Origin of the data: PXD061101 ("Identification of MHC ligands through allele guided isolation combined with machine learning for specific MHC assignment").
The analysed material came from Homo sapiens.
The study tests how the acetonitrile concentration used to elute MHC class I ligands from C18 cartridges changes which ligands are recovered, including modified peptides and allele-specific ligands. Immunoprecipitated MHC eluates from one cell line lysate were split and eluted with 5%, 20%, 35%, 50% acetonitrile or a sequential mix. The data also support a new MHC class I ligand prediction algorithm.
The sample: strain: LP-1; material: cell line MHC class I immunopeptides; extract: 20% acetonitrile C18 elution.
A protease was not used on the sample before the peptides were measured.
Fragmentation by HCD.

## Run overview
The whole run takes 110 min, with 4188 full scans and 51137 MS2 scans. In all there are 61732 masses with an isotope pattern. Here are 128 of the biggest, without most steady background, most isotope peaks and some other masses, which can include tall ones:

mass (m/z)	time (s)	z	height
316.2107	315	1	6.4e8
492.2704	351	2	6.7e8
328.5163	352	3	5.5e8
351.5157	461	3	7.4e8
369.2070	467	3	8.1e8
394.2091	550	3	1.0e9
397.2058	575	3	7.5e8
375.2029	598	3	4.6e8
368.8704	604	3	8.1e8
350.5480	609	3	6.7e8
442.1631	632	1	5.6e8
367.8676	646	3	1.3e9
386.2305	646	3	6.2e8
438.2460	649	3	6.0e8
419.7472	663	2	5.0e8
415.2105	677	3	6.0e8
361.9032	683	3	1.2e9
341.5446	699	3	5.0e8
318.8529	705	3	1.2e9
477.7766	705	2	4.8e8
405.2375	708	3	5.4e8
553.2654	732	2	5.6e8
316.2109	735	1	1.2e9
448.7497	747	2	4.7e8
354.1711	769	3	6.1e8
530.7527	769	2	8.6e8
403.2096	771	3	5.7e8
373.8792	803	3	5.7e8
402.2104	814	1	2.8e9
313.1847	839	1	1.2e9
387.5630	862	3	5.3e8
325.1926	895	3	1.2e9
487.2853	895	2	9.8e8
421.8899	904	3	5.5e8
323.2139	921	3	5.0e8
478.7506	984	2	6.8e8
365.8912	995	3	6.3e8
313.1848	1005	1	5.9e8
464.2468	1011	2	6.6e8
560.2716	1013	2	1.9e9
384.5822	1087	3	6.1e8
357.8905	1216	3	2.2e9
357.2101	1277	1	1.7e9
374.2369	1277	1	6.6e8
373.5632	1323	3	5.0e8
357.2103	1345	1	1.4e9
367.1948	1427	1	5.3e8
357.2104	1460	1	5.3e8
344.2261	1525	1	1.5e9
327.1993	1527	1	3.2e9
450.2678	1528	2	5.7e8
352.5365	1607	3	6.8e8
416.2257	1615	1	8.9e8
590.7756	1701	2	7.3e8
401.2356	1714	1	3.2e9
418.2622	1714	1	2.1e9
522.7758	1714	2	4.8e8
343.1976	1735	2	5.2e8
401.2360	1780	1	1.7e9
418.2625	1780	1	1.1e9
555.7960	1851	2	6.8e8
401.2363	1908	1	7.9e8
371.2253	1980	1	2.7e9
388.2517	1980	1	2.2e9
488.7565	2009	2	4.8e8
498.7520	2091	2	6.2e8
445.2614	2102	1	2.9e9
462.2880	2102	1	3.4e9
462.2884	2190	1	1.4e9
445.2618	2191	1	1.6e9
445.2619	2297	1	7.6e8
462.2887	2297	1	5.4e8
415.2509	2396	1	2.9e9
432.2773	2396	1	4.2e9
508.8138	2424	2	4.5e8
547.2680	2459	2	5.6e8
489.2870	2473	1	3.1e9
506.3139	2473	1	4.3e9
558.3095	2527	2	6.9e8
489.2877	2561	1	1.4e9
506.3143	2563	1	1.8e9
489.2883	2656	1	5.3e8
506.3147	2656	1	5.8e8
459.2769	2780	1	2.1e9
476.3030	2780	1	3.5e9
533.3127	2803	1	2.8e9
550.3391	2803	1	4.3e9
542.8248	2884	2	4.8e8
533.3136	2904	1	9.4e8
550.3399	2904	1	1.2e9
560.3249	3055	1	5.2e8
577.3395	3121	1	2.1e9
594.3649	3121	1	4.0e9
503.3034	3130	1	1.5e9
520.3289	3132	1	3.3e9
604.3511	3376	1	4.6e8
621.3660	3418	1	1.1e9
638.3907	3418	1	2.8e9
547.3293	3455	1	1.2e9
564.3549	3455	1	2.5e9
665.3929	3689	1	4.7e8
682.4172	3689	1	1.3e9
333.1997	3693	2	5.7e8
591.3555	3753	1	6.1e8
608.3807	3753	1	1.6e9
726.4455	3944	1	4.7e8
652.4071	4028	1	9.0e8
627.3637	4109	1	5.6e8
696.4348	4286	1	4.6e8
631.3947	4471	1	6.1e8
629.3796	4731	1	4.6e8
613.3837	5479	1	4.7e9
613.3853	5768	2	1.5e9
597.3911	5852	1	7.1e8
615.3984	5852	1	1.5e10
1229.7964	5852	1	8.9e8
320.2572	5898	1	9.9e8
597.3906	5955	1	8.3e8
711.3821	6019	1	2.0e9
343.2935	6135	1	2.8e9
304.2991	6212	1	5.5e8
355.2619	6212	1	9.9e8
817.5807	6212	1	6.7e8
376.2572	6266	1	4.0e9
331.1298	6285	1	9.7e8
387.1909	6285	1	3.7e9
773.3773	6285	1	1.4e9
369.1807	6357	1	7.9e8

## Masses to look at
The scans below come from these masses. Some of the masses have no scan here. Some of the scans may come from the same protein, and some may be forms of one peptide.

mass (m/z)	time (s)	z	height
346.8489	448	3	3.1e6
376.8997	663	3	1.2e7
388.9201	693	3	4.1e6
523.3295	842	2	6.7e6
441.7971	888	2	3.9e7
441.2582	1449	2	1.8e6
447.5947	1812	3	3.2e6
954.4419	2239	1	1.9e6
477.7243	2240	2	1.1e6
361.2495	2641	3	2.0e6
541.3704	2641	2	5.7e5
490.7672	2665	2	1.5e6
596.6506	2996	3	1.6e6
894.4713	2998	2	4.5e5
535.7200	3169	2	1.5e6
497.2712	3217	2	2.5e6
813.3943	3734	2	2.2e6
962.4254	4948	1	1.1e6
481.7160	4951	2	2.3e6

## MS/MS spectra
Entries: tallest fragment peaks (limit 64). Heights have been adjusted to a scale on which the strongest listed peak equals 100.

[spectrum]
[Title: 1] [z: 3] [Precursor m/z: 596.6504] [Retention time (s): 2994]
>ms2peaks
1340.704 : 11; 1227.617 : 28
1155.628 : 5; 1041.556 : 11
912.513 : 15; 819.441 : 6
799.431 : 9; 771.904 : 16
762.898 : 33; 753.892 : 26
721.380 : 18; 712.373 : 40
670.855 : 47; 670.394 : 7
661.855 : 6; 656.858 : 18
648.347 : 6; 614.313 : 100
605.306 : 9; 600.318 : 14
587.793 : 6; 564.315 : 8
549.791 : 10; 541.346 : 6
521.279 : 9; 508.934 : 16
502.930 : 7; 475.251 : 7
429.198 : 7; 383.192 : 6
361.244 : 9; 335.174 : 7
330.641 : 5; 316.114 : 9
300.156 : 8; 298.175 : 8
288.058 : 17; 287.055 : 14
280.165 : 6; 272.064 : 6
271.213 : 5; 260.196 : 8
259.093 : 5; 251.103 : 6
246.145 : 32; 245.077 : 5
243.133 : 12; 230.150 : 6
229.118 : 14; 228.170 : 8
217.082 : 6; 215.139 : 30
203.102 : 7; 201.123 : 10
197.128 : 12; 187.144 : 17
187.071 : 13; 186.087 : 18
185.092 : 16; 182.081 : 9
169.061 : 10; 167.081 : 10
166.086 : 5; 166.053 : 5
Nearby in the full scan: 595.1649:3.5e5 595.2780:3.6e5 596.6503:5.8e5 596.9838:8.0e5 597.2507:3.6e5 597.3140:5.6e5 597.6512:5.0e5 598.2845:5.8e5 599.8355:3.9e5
Fragment annotation: y2 +LN (246.145); b2 +GQ (186.087); b5 +KKV (541.346); b6 +E (670.394); b7 +E (799.431); b8 +L (912.513); b9 +E (1041.556); b9++ (521.279); b10++ +G (549.791); b11 +E (1227.617); b11++ (614.313); b12 +I (1340.704); b12++ (670.855); b13++ +T (721.380); b14++ +T (771.904); y2-NH3 (229.118); b2-NH3 (169.061); b11-H2O++ (605.306); b12-H2O++ (661.855); b13-H2O++ (712.373); b14-H2O++ (762.898); b15-H2O++ (819.441); TT-H2O internal (185.092); EG internal (187.071); IT-CO internal (187.144); IT-H2O internal (197.128); TT internal (203.102); IT internal (215.139); KV internal (228.170); EL internal (243.133); EE internal (259.093); LEG internal (300.156); EGE internal (316.114); ELEG internal (429.198)
Proposed sequence: GQKKVEELEGEITTLN 99%
Protein: Bone marrow stromal antigen 2 (BST2, Q10589)

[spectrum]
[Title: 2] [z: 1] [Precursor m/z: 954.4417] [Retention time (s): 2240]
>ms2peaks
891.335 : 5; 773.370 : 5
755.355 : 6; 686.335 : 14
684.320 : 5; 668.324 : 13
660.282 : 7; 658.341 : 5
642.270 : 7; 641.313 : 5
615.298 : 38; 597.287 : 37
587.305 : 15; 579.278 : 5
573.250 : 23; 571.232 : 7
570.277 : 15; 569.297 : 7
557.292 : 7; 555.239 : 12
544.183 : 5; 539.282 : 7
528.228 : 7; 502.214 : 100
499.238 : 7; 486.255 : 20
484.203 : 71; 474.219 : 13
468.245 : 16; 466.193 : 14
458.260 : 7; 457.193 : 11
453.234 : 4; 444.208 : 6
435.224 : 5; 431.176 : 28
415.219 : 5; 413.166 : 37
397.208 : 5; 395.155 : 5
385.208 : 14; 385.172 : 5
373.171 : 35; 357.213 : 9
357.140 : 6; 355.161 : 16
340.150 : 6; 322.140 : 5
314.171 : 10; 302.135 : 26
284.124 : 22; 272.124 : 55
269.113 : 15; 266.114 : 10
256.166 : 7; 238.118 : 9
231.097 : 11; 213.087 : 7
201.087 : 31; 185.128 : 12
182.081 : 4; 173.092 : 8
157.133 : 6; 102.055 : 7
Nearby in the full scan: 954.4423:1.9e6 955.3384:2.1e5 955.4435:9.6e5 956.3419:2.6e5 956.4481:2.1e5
Fragment annotation: y1 +Y (182.081); y2 +S (269.113); y3 +A (340.150); y4 +I (453.234); y6 +ST (641.313); b5 (502.214); b6 +I (615.298); b7 +A (686.335); b8 +S (773.370); y3-H2O (322.140); y4-H2O (435.224); b5-H2O (484.203); b6-H2O (597.287); b7-H2O (668.324); b8-H2O (755.355); a5 (474.219); a6 (587.305); a7 (658.341); imm. E (102.055)
Proposed sequence: PESSTIASY 95%
Protein: Pleckstrin homology domain-containing family A member 5 (PLEKHA5, Q9HAU0)

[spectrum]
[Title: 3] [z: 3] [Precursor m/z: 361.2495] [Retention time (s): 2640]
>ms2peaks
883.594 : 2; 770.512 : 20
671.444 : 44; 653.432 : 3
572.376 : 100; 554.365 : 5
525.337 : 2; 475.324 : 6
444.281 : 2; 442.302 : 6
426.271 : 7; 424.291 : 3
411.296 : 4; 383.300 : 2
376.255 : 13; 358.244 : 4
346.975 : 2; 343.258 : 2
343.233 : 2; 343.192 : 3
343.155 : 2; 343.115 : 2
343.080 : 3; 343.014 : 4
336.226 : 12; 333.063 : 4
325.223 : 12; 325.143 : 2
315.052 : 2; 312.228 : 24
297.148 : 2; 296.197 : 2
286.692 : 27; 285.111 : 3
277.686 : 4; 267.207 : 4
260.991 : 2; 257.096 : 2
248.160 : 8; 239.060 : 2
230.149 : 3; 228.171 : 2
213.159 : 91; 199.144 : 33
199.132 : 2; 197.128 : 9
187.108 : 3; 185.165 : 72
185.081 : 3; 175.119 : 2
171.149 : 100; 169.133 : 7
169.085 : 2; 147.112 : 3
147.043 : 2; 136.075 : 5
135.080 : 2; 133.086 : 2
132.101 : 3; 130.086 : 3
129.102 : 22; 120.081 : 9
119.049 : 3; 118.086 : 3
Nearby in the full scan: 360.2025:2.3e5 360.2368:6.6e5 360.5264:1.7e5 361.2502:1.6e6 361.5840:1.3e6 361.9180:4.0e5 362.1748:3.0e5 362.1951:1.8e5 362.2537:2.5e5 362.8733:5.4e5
Fragment annotation: y1 +K (147.112); y2 +T (248.160); y3 +K (376.255); y4 +V (475.324); y5 +P (572.376); y5++ (286.692); y6 +V (671.444); y6++ (336.226); y7 +V (770.512); y8 +L (883.594); y8++ (442.302); b2 +VV (199.144); b3 +L (312.228); b4 +V (411.296); y1-H2O (129.102); y1-NH3 (130.086); y2-H2O (230.149); y3-H2O (358.244); y5-H2O (554.365); y5-H2O++ (277.686); y6-H2O (653.432); a2 (171.149); a4 (383.300); VP-CO internal (169.133); VL-CO internal (185.165); VP internal (197.128); VL internal (213.159); VK internal (228.171); VVP internal (296.197); PVK internal (325.223); VPVK internal (424.291); PVKT internal (426.271)
Proposed sequence: VVLVVPVKTK 99%
Protein: Xaa-Pro aminopeptidase 1 (XPNPEP1, Q9NQW7)

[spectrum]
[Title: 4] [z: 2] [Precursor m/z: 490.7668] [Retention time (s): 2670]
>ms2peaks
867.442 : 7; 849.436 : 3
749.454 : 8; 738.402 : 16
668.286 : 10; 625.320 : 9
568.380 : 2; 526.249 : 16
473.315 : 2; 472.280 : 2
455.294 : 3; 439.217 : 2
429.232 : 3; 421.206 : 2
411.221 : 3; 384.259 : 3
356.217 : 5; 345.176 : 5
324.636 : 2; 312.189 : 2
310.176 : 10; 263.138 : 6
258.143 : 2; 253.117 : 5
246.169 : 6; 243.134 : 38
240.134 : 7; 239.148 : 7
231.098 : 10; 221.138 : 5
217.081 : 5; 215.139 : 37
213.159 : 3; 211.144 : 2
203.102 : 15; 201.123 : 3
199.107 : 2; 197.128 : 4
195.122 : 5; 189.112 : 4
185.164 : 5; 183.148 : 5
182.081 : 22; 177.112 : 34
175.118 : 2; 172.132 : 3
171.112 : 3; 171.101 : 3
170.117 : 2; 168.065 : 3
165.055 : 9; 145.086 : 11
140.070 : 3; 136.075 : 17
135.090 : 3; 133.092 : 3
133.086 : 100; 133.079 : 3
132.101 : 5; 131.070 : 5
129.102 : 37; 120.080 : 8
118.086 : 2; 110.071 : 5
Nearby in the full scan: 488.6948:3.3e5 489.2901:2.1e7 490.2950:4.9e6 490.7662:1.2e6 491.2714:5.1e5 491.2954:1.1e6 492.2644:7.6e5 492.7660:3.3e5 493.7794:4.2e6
Fragment annotation: y1 +Y (182.081); y2 +K (310.176); y3 +E (439.217); y4 +S (526.249); y5 +V (625.320); y6 +L (738.402); y7 +E (867.442); b2 +LE (243.134); b3 +L (356.217); y3-H2O (421.206); y7-H2O (849.436); a2 (215.139); SEK internal (345.176); ELVS internal (429.232); imm. Y (136.075)
Proposed sequence: LELVSEKY 99%
Protein: E3 ubiquitin-protein ligase RING2 (RNF2, Q99496)

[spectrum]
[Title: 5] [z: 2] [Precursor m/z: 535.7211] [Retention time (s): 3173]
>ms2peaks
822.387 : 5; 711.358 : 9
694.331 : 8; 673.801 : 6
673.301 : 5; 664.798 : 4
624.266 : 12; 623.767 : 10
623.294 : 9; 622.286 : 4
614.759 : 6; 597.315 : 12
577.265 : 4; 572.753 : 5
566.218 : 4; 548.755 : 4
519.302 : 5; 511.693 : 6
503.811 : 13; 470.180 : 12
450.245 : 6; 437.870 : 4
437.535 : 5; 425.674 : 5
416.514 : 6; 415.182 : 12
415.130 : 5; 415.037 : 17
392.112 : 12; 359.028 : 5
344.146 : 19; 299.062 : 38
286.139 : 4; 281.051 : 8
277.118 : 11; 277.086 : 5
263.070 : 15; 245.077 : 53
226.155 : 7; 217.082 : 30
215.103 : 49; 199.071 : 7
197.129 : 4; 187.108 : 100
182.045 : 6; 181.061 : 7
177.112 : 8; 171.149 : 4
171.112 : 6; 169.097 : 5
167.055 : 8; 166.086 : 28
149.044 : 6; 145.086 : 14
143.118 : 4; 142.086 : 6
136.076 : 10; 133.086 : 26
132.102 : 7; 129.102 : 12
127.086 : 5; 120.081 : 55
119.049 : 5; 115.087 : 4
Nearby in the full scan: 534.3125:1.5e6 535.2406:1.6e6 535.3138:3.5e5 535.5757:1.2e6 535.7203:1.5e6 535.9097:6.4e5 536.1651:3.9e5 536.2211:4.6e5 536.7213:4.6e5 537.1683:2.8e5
Fragment annotation: y1 +F (166.086); b2 +DE (245.077); b3 +V (344.146); b4 +A (415.182); y2-H2O (277.118); a2 (217.082); AVD internal (286.139); DM[Oxidation]E internal (392.112); imm. F (120.081)
Proposed sequence: DEVAVDM[Oxidation]EF 98%
Protein: Eukaryotic translation initiation factor 3 subunit F (EIF3F, O00303)

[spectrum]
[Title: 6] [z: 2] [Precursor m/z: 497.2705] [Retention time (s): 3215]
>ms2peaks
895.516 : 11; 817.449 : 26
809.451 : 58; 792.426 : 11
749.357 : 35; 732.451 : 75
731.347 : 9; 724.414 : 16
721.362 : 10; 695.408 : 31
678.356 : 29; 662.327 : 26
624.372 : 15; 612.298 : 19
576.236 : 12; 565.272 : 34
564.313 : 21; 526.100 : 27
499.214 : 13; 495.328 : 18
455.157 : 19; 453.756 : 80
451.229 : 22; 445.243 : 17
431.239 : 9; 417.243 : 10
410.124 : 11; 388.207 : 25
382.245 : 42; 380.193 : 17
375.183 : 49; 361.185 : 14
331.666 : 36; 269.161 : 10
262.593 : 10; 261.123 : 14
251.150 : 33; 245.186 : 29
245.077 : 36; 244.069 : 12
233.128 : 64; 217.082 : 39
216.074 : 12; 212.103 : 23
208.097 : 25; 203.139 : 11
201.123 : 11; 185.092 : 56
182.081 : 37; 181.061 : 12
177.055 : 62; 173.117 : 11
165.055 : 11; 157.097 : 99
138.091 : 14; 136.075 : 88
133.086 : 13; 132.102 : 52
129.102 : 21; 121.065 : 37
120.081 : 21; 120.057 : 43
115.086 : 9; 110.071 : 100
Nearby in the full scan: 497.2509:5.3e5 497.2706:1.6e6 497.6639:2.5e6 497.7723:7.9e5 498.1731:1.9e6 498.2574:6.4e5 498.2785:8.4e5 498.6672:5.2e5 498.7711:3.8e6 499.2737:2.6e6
Fragment annotation: y1 +L (132.102); y2 +I (245.186); y3 +H (382.245); y4 +I (495.328); y5 +E (624.372); y6 +A (695.408); y7 +N (809.451); y8++ +P (453.756); b2 +SP (185.092); b5 +NAE (499.214); b6 +I (612.298); b7 +H (749.357); b7++ (375.183); y7-NH3 (792.426); y8-NH3++ (445.243); b7-H2O (731.347); a2 (157.097); a7 (721.362); EIH internal (380.193); AEIH internal (451.229); PNAEIH internal (662.327); imm. H (110.071)
Proposed sequence: SPNAEIHIL 99%
Protein: Kinesin-like protein KIF22 (KIF22, Q14807)

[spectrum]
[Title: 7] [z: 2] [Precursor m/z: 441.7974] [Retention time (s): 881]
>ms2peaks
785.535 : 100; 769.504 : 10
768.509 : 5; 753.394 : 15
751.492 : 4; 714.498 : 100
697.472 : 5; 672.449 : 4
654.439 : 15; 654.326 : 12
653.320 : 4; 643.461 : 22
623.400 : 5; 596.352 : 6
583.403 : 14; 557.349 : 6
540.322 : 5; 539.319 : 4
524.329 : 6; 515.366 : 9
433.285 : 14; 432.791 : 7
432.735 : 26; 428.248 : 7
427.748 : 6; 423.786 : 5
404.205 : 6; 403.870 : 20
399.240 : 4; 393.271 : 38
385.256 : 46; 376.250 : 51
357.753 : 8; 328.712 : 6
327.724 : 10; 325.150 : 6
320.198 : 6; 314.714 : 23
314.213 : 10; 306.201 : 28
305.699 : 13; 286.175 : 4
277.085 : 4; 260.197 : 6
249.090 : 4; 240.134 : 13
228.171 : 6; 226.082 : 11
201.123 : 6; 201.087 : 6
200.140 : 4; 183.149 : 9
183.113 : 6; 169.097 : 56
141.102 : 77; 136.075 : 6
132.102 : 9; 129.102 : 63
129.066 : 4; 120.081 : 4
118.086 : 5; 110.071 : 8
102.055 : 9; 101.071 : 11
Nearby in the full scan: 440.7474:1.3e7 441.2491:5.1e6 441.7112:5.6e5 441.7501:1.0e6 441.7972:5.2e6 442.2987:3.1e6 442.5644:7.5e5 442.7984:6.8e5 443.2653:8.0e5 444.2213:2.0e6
Fragment annotation: y1 +L (132.102); y2 +K (260.197); y4 +RV (515.366); y5 +K (643.461); y6 +A (714.498); y6++ (357.753); y7 +A (785.535); y7++ (393.271); b2 +PA (169.097); b3 +A (240.134); b5 +KR (524.329); b6 +V (623.400); b7 +K (751.492); b7++ (376.250); y6-NH3 (697.472); y7-NH3 (768.509); a2 (141.102); prec-H2O++ (432.791); prec-NH3++ (433.285); AK internal (200.140); VK internal (228.171)
Proposed sequence: PAAKRVKL 99%
Protein: Myc proto-oncogene protein (MYC, P01106)

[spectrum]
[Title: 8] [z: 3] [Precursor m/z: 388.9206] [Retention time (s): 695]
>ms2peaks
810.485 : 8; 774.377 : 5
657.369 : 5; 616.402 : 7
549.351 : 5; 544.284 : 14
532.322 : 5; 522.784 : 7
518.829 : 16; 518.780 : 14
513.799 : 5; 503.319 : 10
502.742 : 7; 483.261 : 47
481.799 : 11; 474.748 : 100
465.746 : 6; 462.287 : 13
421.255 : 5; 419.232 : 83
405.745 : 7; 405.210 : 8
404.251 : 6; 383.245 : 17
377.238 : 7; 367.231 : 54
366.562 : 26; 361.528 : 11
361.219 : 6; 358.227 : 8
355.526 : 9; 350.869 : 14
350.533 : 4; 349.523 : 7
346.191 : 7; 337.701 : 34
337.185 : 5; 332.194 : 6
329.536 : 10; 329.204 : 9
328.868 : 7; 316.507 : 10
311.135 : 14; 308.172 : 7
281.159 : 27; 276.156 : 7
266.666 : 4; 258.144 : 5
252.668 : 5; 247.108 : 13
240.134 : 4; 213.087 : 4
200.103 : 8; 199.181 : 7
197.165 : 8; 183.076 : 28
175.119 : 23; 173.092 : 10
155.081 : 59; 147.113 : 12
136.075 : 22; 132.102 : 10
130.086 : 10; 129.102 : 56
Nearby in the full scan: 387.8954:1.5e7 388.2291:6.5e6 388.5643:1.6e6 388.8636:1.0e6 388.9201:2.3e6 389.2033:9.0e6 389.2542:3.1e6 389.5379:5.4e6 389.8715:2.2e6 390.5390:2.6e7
Fragment annotation: y1 +K (147.113); y2 +E (276.156); y3 +K (404.251); y4 +V (503.319); y5 +L (616.402); y6++ +H (377.238); y7 +G (810.485); y7++ (405.745); y8++ +L (462.287); y9++ +L (518.829); b5 (549.351); y1-H2O (129.102); y1-NH3 (130.086); y2-H2O (258.144); b5-NH3 (532.322); b5-NH3++ (266.666); prec-NH3+++ (383.245)
Proposed sequence: KLLGHLVKEK 90%
Protein: Aspartate--tRNA ligase, cytoplasmic (DARS1, P14868)

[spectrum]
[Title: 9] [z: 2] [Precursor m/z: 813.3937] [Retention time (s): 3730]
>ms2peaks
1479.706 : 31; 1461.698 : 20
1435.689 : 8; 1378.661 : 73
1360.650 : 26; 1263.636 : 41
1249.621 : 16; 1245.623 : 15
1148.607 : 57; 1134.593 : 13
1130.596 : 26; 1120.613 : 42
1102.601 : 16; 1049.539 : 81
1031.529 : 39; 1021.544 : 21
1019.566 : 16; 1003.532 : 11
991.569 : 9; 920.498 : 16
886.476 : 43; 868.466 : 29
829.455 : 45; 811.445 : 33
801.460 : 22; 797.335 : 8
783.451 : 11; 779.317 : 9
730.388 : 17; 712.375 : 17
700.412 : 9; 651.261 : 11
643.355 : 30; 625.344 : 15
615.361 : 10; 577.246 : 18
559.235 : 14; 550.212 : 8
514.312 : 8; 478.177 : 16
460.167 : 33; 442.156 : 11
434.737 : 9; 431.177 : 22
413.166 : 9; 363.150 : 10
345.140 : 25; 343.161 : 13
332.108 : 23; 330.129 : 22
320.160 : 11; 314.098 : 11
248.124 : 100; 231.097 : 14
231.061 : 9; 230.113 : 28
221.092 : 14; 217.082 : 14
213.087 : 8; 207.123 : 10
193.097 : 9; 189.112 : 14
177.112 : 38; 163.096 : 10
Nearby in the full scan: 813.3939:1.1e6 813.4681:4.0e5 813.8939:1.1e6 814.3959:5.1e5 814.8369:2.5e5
Fragment annotation: y2 +TQ (248.124); y3 +D (363.150); y4 +D (478.177); y5 +V (577.246); y7 +GY (797.335); b5 (643.355); b6 +S (730.388); b7 +V (829.455); b8 +G (886.476); b9 +Y (1049.539); b10 +V (1148.607); b11 +D (1263.636); b12 +D (1378.661); b13 +T (1479.706); y2-H2O (230.113); y2-NH3 (231.097); y3-H2O (345.140); y4-H2O (460.167); y5-H2O (559.235); y7-H2O (779.317); b5-H2O (625.344); b6-H2O (712.375); b7-H2O (811.445); b8-H2O (868.466); b8-H2O++ (434.737); b9-H2O (1031.529); b10-H2O (1130.596); b11-H2O (1245.623); b12-H2O (1360.650); b13-H2O (1461.698); a5 (615.361); a7 (801.460); a9 (1021.544); a10 (1120.613); GY-CO internal (193.097); DT internal (217.082); GY internal (221.092); DD internal (231.061); DDT-H2O internal (314.098); VGY internal (320.160); VDD internal (330.129); DDT internal (332.108); VDDT internal (431.177); PRFI internal (514.312); PRFISV internal (700.412)
Proposed sequence: EPRFISVGYVDDTQ 99%
Protein: HLA class I histocompatibility antigen, B alpha chain (HLA-B, P01889) (or a close relative)

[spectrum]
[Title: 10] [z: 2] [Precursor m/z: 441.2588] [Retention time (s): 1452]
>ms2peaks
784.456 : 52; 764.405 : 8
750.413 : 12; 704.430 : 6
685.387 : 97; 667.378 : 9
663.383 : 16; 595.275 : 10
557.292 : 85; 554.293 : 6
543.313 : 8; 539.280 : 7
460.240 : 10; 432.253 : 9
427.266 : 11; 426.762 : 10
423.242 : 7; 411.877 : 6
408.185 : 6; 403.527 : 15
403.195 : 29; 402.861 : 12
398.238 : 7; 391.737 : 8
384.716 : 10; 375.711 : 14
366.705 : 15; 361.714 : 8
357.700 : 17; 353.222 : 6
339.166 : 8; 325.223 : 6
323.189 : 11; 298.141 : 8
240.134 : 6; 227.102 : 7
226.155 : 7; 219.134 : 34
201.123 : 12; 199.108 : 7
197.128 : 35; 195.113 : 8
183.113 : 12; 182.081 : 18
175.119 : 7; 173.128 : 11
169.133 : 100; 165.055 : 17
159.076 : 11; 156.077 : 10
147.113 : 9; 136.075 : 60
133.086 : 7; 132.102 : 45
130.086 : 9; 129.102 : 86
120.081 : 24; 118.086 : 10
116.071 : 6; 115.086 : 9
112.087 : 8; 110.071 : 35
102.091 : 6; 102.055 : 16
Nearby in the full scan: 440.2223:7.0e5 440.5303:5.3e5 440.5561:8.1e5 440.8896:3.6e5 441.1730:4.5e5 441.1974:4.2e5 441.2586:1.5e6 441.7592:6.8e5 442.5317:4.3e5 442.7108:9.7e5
Fragment annotation: y1 +L (132.102); y2 +S (219.134); y5 +PGS (460.240); y6 +P (557.292); y7 +K (685.387); y8 +V (784.456); b2 +PV (197.128); b3 +K (325.223); b7 (663.383); b8 +S (750.413); b8++ (375.711); y2-H2O (201.123); y6-H2O (539.280); y7-H2O (667.378); b7-H2O++ (323.189); b8-H2O++ (366.705); a2 (169.133); prec-H2O++ (432.253); PP internal (195.113); KP internal (226.155); PPGS internal (339.166)
Proposed sequence: PVKPPGSSL 99%
Protein: GRB2-associated-binding protein 1 (GAB1, Q13480)

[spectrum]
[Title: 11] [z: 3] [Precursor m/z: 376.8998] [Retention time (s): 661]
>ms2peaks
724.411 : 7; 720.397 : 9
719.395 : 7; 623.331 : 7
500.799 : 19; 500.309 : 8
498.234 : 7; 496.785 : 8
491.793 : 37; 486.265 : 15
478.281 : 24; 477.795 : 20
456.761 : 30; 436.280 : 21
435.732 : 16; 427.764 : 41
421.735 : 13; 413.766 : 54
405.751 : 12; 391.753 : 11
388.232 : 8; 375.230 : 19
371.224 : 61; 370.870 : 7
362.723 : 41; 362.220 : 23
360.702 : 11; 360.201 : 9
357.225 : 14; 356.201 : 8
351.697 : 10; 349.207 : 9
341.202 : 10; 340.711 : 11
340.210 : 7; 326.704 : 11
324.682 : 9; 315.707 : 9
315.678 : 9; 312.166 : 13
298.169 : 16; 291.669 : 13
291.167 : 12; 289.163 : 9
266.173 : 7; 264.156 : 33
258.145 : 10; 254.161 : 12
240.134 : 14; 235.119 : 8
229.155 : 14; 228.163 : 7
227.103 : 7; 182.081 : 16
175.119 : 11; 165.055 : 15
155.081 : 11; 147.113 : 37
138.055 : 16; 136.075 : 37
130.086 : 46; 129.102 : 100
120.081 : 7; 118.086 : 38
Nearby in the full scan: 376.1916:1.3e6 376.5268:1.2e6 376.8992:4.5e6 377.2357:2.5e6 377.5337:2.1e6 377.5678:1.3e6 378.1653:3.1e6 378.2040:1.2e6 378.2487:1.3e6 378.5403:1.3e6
Fragment annotation: y1 +K (147.113); b4++ (264.156); b6++ +LT (371.224); b7++ +I (427.764); b8++ +Q (491.793); y1-H2O (129.102); y1-NH3 (130.086); y2-NH3 (258.145); y8-NH3++ (478.281); b2-NH3++ (120.081); b6-NH3 (724.411); b6-H2O++ (362.220); RDLT internal (486.265)
Proposed sequence: RVRDLTIQK 98%
Protein: Aspartate--tRNA ligase, cytoplasmic (DARS1, P14868)

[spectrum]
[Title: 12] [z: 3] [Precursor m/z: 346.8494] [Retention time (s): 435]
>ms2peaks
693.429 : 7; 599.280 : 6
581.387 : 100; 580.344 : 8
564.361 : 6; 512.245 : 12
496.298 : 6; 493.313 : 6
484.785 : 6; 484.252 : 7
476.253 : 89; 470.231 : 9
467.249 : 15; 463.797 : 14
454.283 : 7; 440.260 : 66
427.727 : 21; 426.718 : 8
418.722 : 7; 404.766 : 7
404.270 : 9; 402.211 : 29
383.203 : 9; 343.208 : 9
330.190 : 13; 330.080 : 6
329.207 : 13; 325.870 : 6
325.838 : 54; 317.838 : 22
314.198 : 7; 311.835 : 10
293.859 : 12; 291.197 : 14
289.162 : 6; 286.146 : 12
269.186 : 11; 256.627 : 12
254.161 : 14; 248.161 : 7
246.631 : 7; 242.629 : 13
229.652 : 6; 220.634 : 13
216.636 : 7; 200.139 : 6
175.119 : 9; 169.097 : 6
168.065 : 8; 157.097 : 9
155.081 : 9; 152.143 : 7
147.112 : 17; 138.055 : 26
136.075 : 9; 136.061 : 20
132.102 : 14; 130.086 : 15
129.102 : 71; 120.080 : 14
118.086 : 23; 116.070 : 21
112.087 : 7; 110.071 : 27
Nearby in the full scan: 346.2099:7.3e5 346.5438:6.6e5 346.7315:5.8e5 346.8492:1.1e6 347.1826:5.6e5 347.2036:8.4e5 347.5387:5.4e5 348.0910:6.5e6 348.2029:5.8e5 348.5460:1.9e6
Fragment annotation: y1 +P (116.070); y3 +RA (343.208); y4 +P (440.260); y4++ (220.634); y7++ +REE (427.727); y8++ +P (476.253); y8+++ (317.838); b4 (470.231); b5 +E (599.280); b7++ +PR (426.718); y2-H2O (169.097); y7-H2O++ (418.722); y8-H2O++ (467.249); a2 (157.097); PRE internal (383.203); PREE internal (512.245); imm. R-NH3 (112.087)
Proposed sequence: SPREEPRAP 99%
Protein: HLA class I histocompatibility antigen, B alpha chain (HLA-B, P01889) (or a close relative)

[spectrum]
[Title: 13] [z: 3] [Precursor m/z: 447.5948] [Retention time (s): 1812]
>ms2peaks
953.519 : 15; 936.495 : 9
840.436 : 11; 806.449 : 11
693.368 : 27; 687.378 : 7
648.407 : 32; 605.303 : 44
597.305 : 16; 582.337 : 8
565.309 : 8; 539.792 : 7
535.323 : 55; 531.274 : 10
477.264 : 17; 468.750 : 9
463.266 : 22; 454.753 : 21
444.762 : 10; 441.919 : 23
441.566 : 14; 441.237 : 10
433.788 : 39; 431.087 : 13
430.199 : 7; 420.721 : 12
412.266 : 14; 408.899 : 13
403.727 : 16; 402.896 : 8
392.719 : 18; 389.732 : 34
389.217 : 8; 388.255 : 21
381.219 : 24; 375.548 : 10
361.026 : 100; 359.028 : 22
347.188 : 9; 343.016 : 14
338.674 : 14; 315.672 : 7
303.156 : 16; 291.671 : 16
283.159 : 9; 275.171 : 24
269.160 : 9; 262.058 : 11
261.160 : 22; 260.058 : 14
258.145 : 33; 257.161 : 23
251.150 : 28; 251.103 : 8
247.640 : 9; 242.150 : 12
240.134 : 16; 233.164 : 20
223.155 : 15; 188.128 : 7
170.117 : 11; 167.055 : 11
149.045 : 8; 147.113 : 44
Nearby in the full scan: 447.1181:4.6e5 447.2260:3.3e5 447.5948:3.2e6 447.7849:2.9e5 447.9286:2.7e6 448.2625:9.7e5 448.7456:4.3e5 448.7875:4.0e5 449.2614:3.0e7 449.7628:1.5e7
Fragment annotation: y1 +K (147.113); y2 +Q (275.171); y3 +I (388.255); y4 +F (535.323); y5 +I (648.407); b2 +HL (251.150); b4++ +KD (247.640); b5 +A (565.309); b5++ (283.159); b6 +Q (693.368); b6++ (347.188); b7 +I (806.449); b7++ (403.727); b8 +F (953.519); b8++ (477.264); y2-H2O (257.161); y2-NH3 (258.145); b6-NH3++ (338.674); b8-NH3 (936.495); b8-NH3++ (468.750); a2 (223.155); prec-NH3+++ (441.919); QIF internal (389.217)
Proposed sequence: HLKDAQIFIQK 50%; else HLKDAQLFIQK 50%
Protein: Catalase (CAT, P04040)

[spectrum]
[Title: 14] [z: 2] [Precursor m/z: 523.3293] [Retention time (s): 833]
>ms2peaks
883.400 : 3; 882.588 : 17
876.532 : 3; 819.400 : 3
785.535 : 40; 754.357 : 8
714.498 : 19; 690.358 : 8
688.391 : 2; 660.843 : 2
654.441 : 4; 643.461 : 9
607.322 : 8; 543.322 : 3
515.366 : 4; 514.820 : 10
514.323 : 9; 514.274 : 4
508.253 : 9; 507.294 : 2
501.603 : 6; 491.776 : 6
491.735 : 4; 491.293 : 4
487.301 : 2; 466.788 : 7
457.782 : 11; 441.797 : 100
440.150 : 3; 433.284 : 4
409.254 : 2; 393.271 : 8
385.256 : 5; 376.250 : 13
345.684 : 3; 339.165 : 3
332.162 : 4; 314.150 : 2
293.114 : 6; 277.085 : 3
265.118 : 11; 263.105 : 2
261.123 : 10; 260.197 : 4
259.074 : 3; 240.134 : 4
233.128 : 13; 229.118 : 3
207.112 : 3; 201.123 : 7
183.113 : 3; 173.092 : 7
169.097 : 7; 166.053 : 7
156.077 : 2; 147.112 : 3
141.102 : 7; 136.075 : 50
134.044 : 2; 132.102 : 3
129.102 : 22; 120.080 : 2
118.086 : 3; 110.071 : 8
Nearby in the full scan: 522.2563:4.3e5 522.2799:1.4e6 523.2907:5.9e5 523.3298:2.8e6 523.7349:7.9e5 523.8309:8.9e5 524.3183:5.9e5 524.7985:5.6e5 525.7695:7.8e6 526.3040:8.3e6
Against scan 7, this peptide measures about 163.06 Da heavier. Shared peaks include scan 7's y1, y2, y4, y5, y6, y7 and y7++. Moved by the same mass, divided by the ion's charge: scan 7's b2 to 332.162 (b3 here), b7++ to 457.782 (b8++ here).
Fragment annotation: y1 +L (132.102); y2 +K (260.197); y4 +RV (515.366); y5 +K (643.461); y6 +A (714.498); y7 +A (785.535); y7++ (393.271); y8 +P (882.588); y8++ (441.797); b2 +YP (261.123); b3 +A (332.162); b8++ (457.782); y8-NH3++ (433.284); b3-H2O (314.150); a2 (233.128); prec-H2O++ (514.323); prec-NH3++ (514.820); PA-CO internal (141.102); PA internal (169.097); PAA internal (240.134); imm. Y (136.075)
Proposed sequence: YPAAKRVKL 99%
Protein: Myc proto-oncogene protein (MYC, P01106)

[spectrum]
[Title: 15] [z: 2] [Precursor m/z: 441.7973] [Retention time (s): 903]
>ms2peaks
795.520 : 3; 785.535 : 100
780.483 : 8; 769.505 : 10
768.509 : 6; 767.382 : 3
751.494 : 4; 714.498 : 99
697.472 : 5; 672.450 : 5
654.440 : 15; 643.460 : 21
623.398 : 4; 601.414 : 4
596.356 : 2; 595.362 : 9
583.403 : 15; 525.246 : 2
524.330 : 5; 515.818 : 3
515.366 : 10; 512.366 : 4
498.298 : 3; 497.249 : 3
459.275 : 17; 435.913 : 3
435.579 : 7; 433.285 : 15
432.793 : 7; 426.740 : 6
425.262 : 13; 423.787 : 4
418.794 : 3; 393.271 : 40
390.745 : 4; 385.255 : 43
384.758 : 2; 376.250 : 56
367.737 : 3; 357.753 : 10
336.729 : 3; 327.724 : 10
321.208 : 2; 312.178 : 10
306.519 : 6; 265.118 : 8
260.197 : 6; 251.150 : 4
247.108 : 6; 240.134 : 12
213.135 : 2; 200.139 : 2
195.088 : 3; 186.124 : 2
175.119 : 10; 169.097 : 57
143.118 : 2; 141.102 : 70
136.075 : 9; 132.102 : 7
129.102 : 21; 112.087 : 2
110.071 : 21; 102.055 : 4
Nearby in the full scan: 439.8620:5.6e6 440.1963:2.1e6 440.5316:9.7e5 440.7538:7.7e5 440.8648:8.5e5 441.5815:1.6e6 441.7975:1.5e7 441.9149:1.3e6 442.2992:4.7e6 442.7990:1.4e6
The same precursor as scan 7 and at about the same time. The peaks in common include that scan's y1, y2, y4, y5, y6, y6++, y7 and y7++.
Fragment annotation: y1 +L (132.102); y2 +K (260.197); y4 +RV (515.366); y5 +K (643.460); y6 +A (714.498); y6++ (357.753); y7 +A (785.535); y7++ (393.271); b2 +PA (169.097); b3 +A (240.134); b5 +KR (524.330); b6 +V (623.398); b7 +K (751.494); b7++ (376.250); y6-NH3 (697.472); y7-NH3 (768.509); y7-NH3++ (384.758); b7-NH3++ (367.737); a2 (141.102); prec-H2O++ (432.793); prec-NH3++ (433.285); AK internal (200.139); KRVK internal (512.366); imm. R-NH3 (112.087)
Proposed sequence: PAAKRVKL 99%
Protein: Myc proto-oncogene protein (MYC, P01106)

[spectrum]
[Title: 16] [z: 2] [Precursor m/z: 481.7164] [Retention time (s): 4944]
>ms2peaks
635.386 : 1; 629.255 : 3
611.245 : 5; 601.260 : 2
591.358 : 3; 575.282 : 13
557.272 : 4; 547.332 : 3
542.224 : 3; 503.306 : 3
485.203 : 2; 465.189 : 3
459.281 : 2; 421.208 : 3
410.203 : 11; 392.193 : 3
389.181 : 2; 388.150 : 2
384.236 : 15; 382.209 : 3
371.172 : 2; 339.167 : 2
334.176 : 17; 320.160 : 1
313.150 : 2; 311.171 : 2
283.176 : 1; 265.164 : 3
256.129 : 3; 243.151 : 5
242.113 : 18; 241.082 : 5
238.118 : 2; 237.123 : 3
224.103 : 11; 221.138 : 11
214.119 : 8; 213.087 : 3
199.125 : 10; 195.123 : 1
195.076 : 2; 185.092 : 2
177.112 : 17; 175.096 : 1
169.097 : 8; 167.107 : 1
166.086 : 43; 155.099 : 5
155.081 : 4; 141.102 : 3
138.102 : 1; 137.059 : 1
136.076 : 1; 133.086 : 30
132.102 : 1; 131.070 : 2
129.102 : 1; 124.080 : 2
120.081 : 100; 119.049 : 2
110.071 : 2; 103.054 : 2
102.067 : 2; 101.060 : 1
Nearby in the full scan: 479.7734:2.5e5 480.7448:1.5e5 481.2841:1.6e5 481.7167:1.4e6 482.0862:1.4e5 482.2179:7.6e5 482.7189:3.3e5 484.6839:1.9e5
Fragment annotation: y1 +F (166.086); y2 +A (237.123); y3 +P (334.176); y4 +S (421.208); y6 +PG (575.282); b2 +[Gln->pyro-Glu]-QE (241.082); b3 +F (388.150); b4 +P (485.203); b5 +G (542.224); b6 +S (629.255); y6-H2O (557.272); b6-H2O (611.245); a2 (213.087); a6 (601.260); PA-CO internal (141.102); PG internal (155.081); PA internal (169.097); SP internal (185.092); PGS-H2O internal (224.103); SPA-H2O internal (238.118); PGS internal (242.113); SPA internal (256.129); GSPA internal (313.150); PGSP internal (339.167); FPGS internal (389.181); PGSPA internal (410.203); imm. F (120.081)
Proposed sequence: [Gln->pyro-Glu]-QEFPGSPAF 99%
Protein: Cytosolic Fe-S cluster assembly factor NUBP2 (NUBP2, Q9Y5Y2)

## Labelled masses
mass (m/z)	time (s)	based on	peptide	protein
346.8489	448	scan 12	SPREEPRAP	HLA-B (or a close relative)
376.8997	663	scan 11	RVRDLTIQK	DARS1
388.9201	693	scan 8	KLLGHLVKEK	DARS1
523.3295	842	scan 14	YPAAKRVKL	MYC
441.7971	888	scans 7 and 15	PAAKRVKL	MYC
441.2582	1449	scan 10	PVKPPGSSL	GAB1
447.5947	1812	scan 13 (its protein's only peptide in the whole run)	HLKDAQIFIQK (I or L uncertain)	CAT (rests on one peptide)
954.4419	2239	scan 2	PESSTIASY	PLEKHA5
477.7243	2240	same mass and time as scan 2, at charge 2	PESSTIASY	PLEKHA5
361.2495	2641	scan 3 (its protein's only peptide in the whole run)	VVLVVPVKTK	XPNPEP1 (rests on one peptide)
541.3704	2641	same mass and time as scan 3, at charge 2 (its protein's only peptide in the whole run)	VVLVVPVKTK	XPNPEP1 (rests on one peptide)
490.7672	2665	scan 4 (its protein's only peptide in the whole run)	LELVSEKY	RNF2 (rests on one peptide)
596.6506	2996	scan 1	GQKKVEELEGEITTLN	BST2
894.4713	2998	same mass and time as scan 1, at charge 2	GQKKVEELEGEITTLN	BST2
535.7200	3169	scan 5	DEVAVDM[Oxidation]EF	EIF3F
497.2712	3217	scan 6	SPNAEIHIL	KIF22
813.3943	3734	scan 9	EPRFISVGYVDDTQ	HLA-B (or a close relative)
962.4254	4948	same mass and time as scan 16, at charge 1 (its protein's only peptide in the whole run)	[Gln->pyro-Glu]-QEFPGSPAF	NUBP2 (rests on one peptide)
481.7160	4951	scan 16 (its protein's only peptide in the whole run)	[Gln->pyro-Glu]-QEFPGSPAF	NUBP2 (rests on one peptide)

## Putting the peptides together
- Scans 7, 14 and 15: 2 peptides of Myc proto-oncogene protein (MYC, P01106). These scans cover residues 334-342 of its 454 residues.
- Scans 8 and 11: 2 peptides of Aspartate--tRNA ligase, cytoplasmic (DARS1, P14868). These scans cover residues 47-55 and 374-383 of its 501 residues.
- Scans 9 and 12: 2 peptides of HLA class I histocompatibility antigen, B alpha chain (HLA-B, P01889). These scans cover residues 43-56 and 66-74 of its 362 residues. Each could also come from a close relative.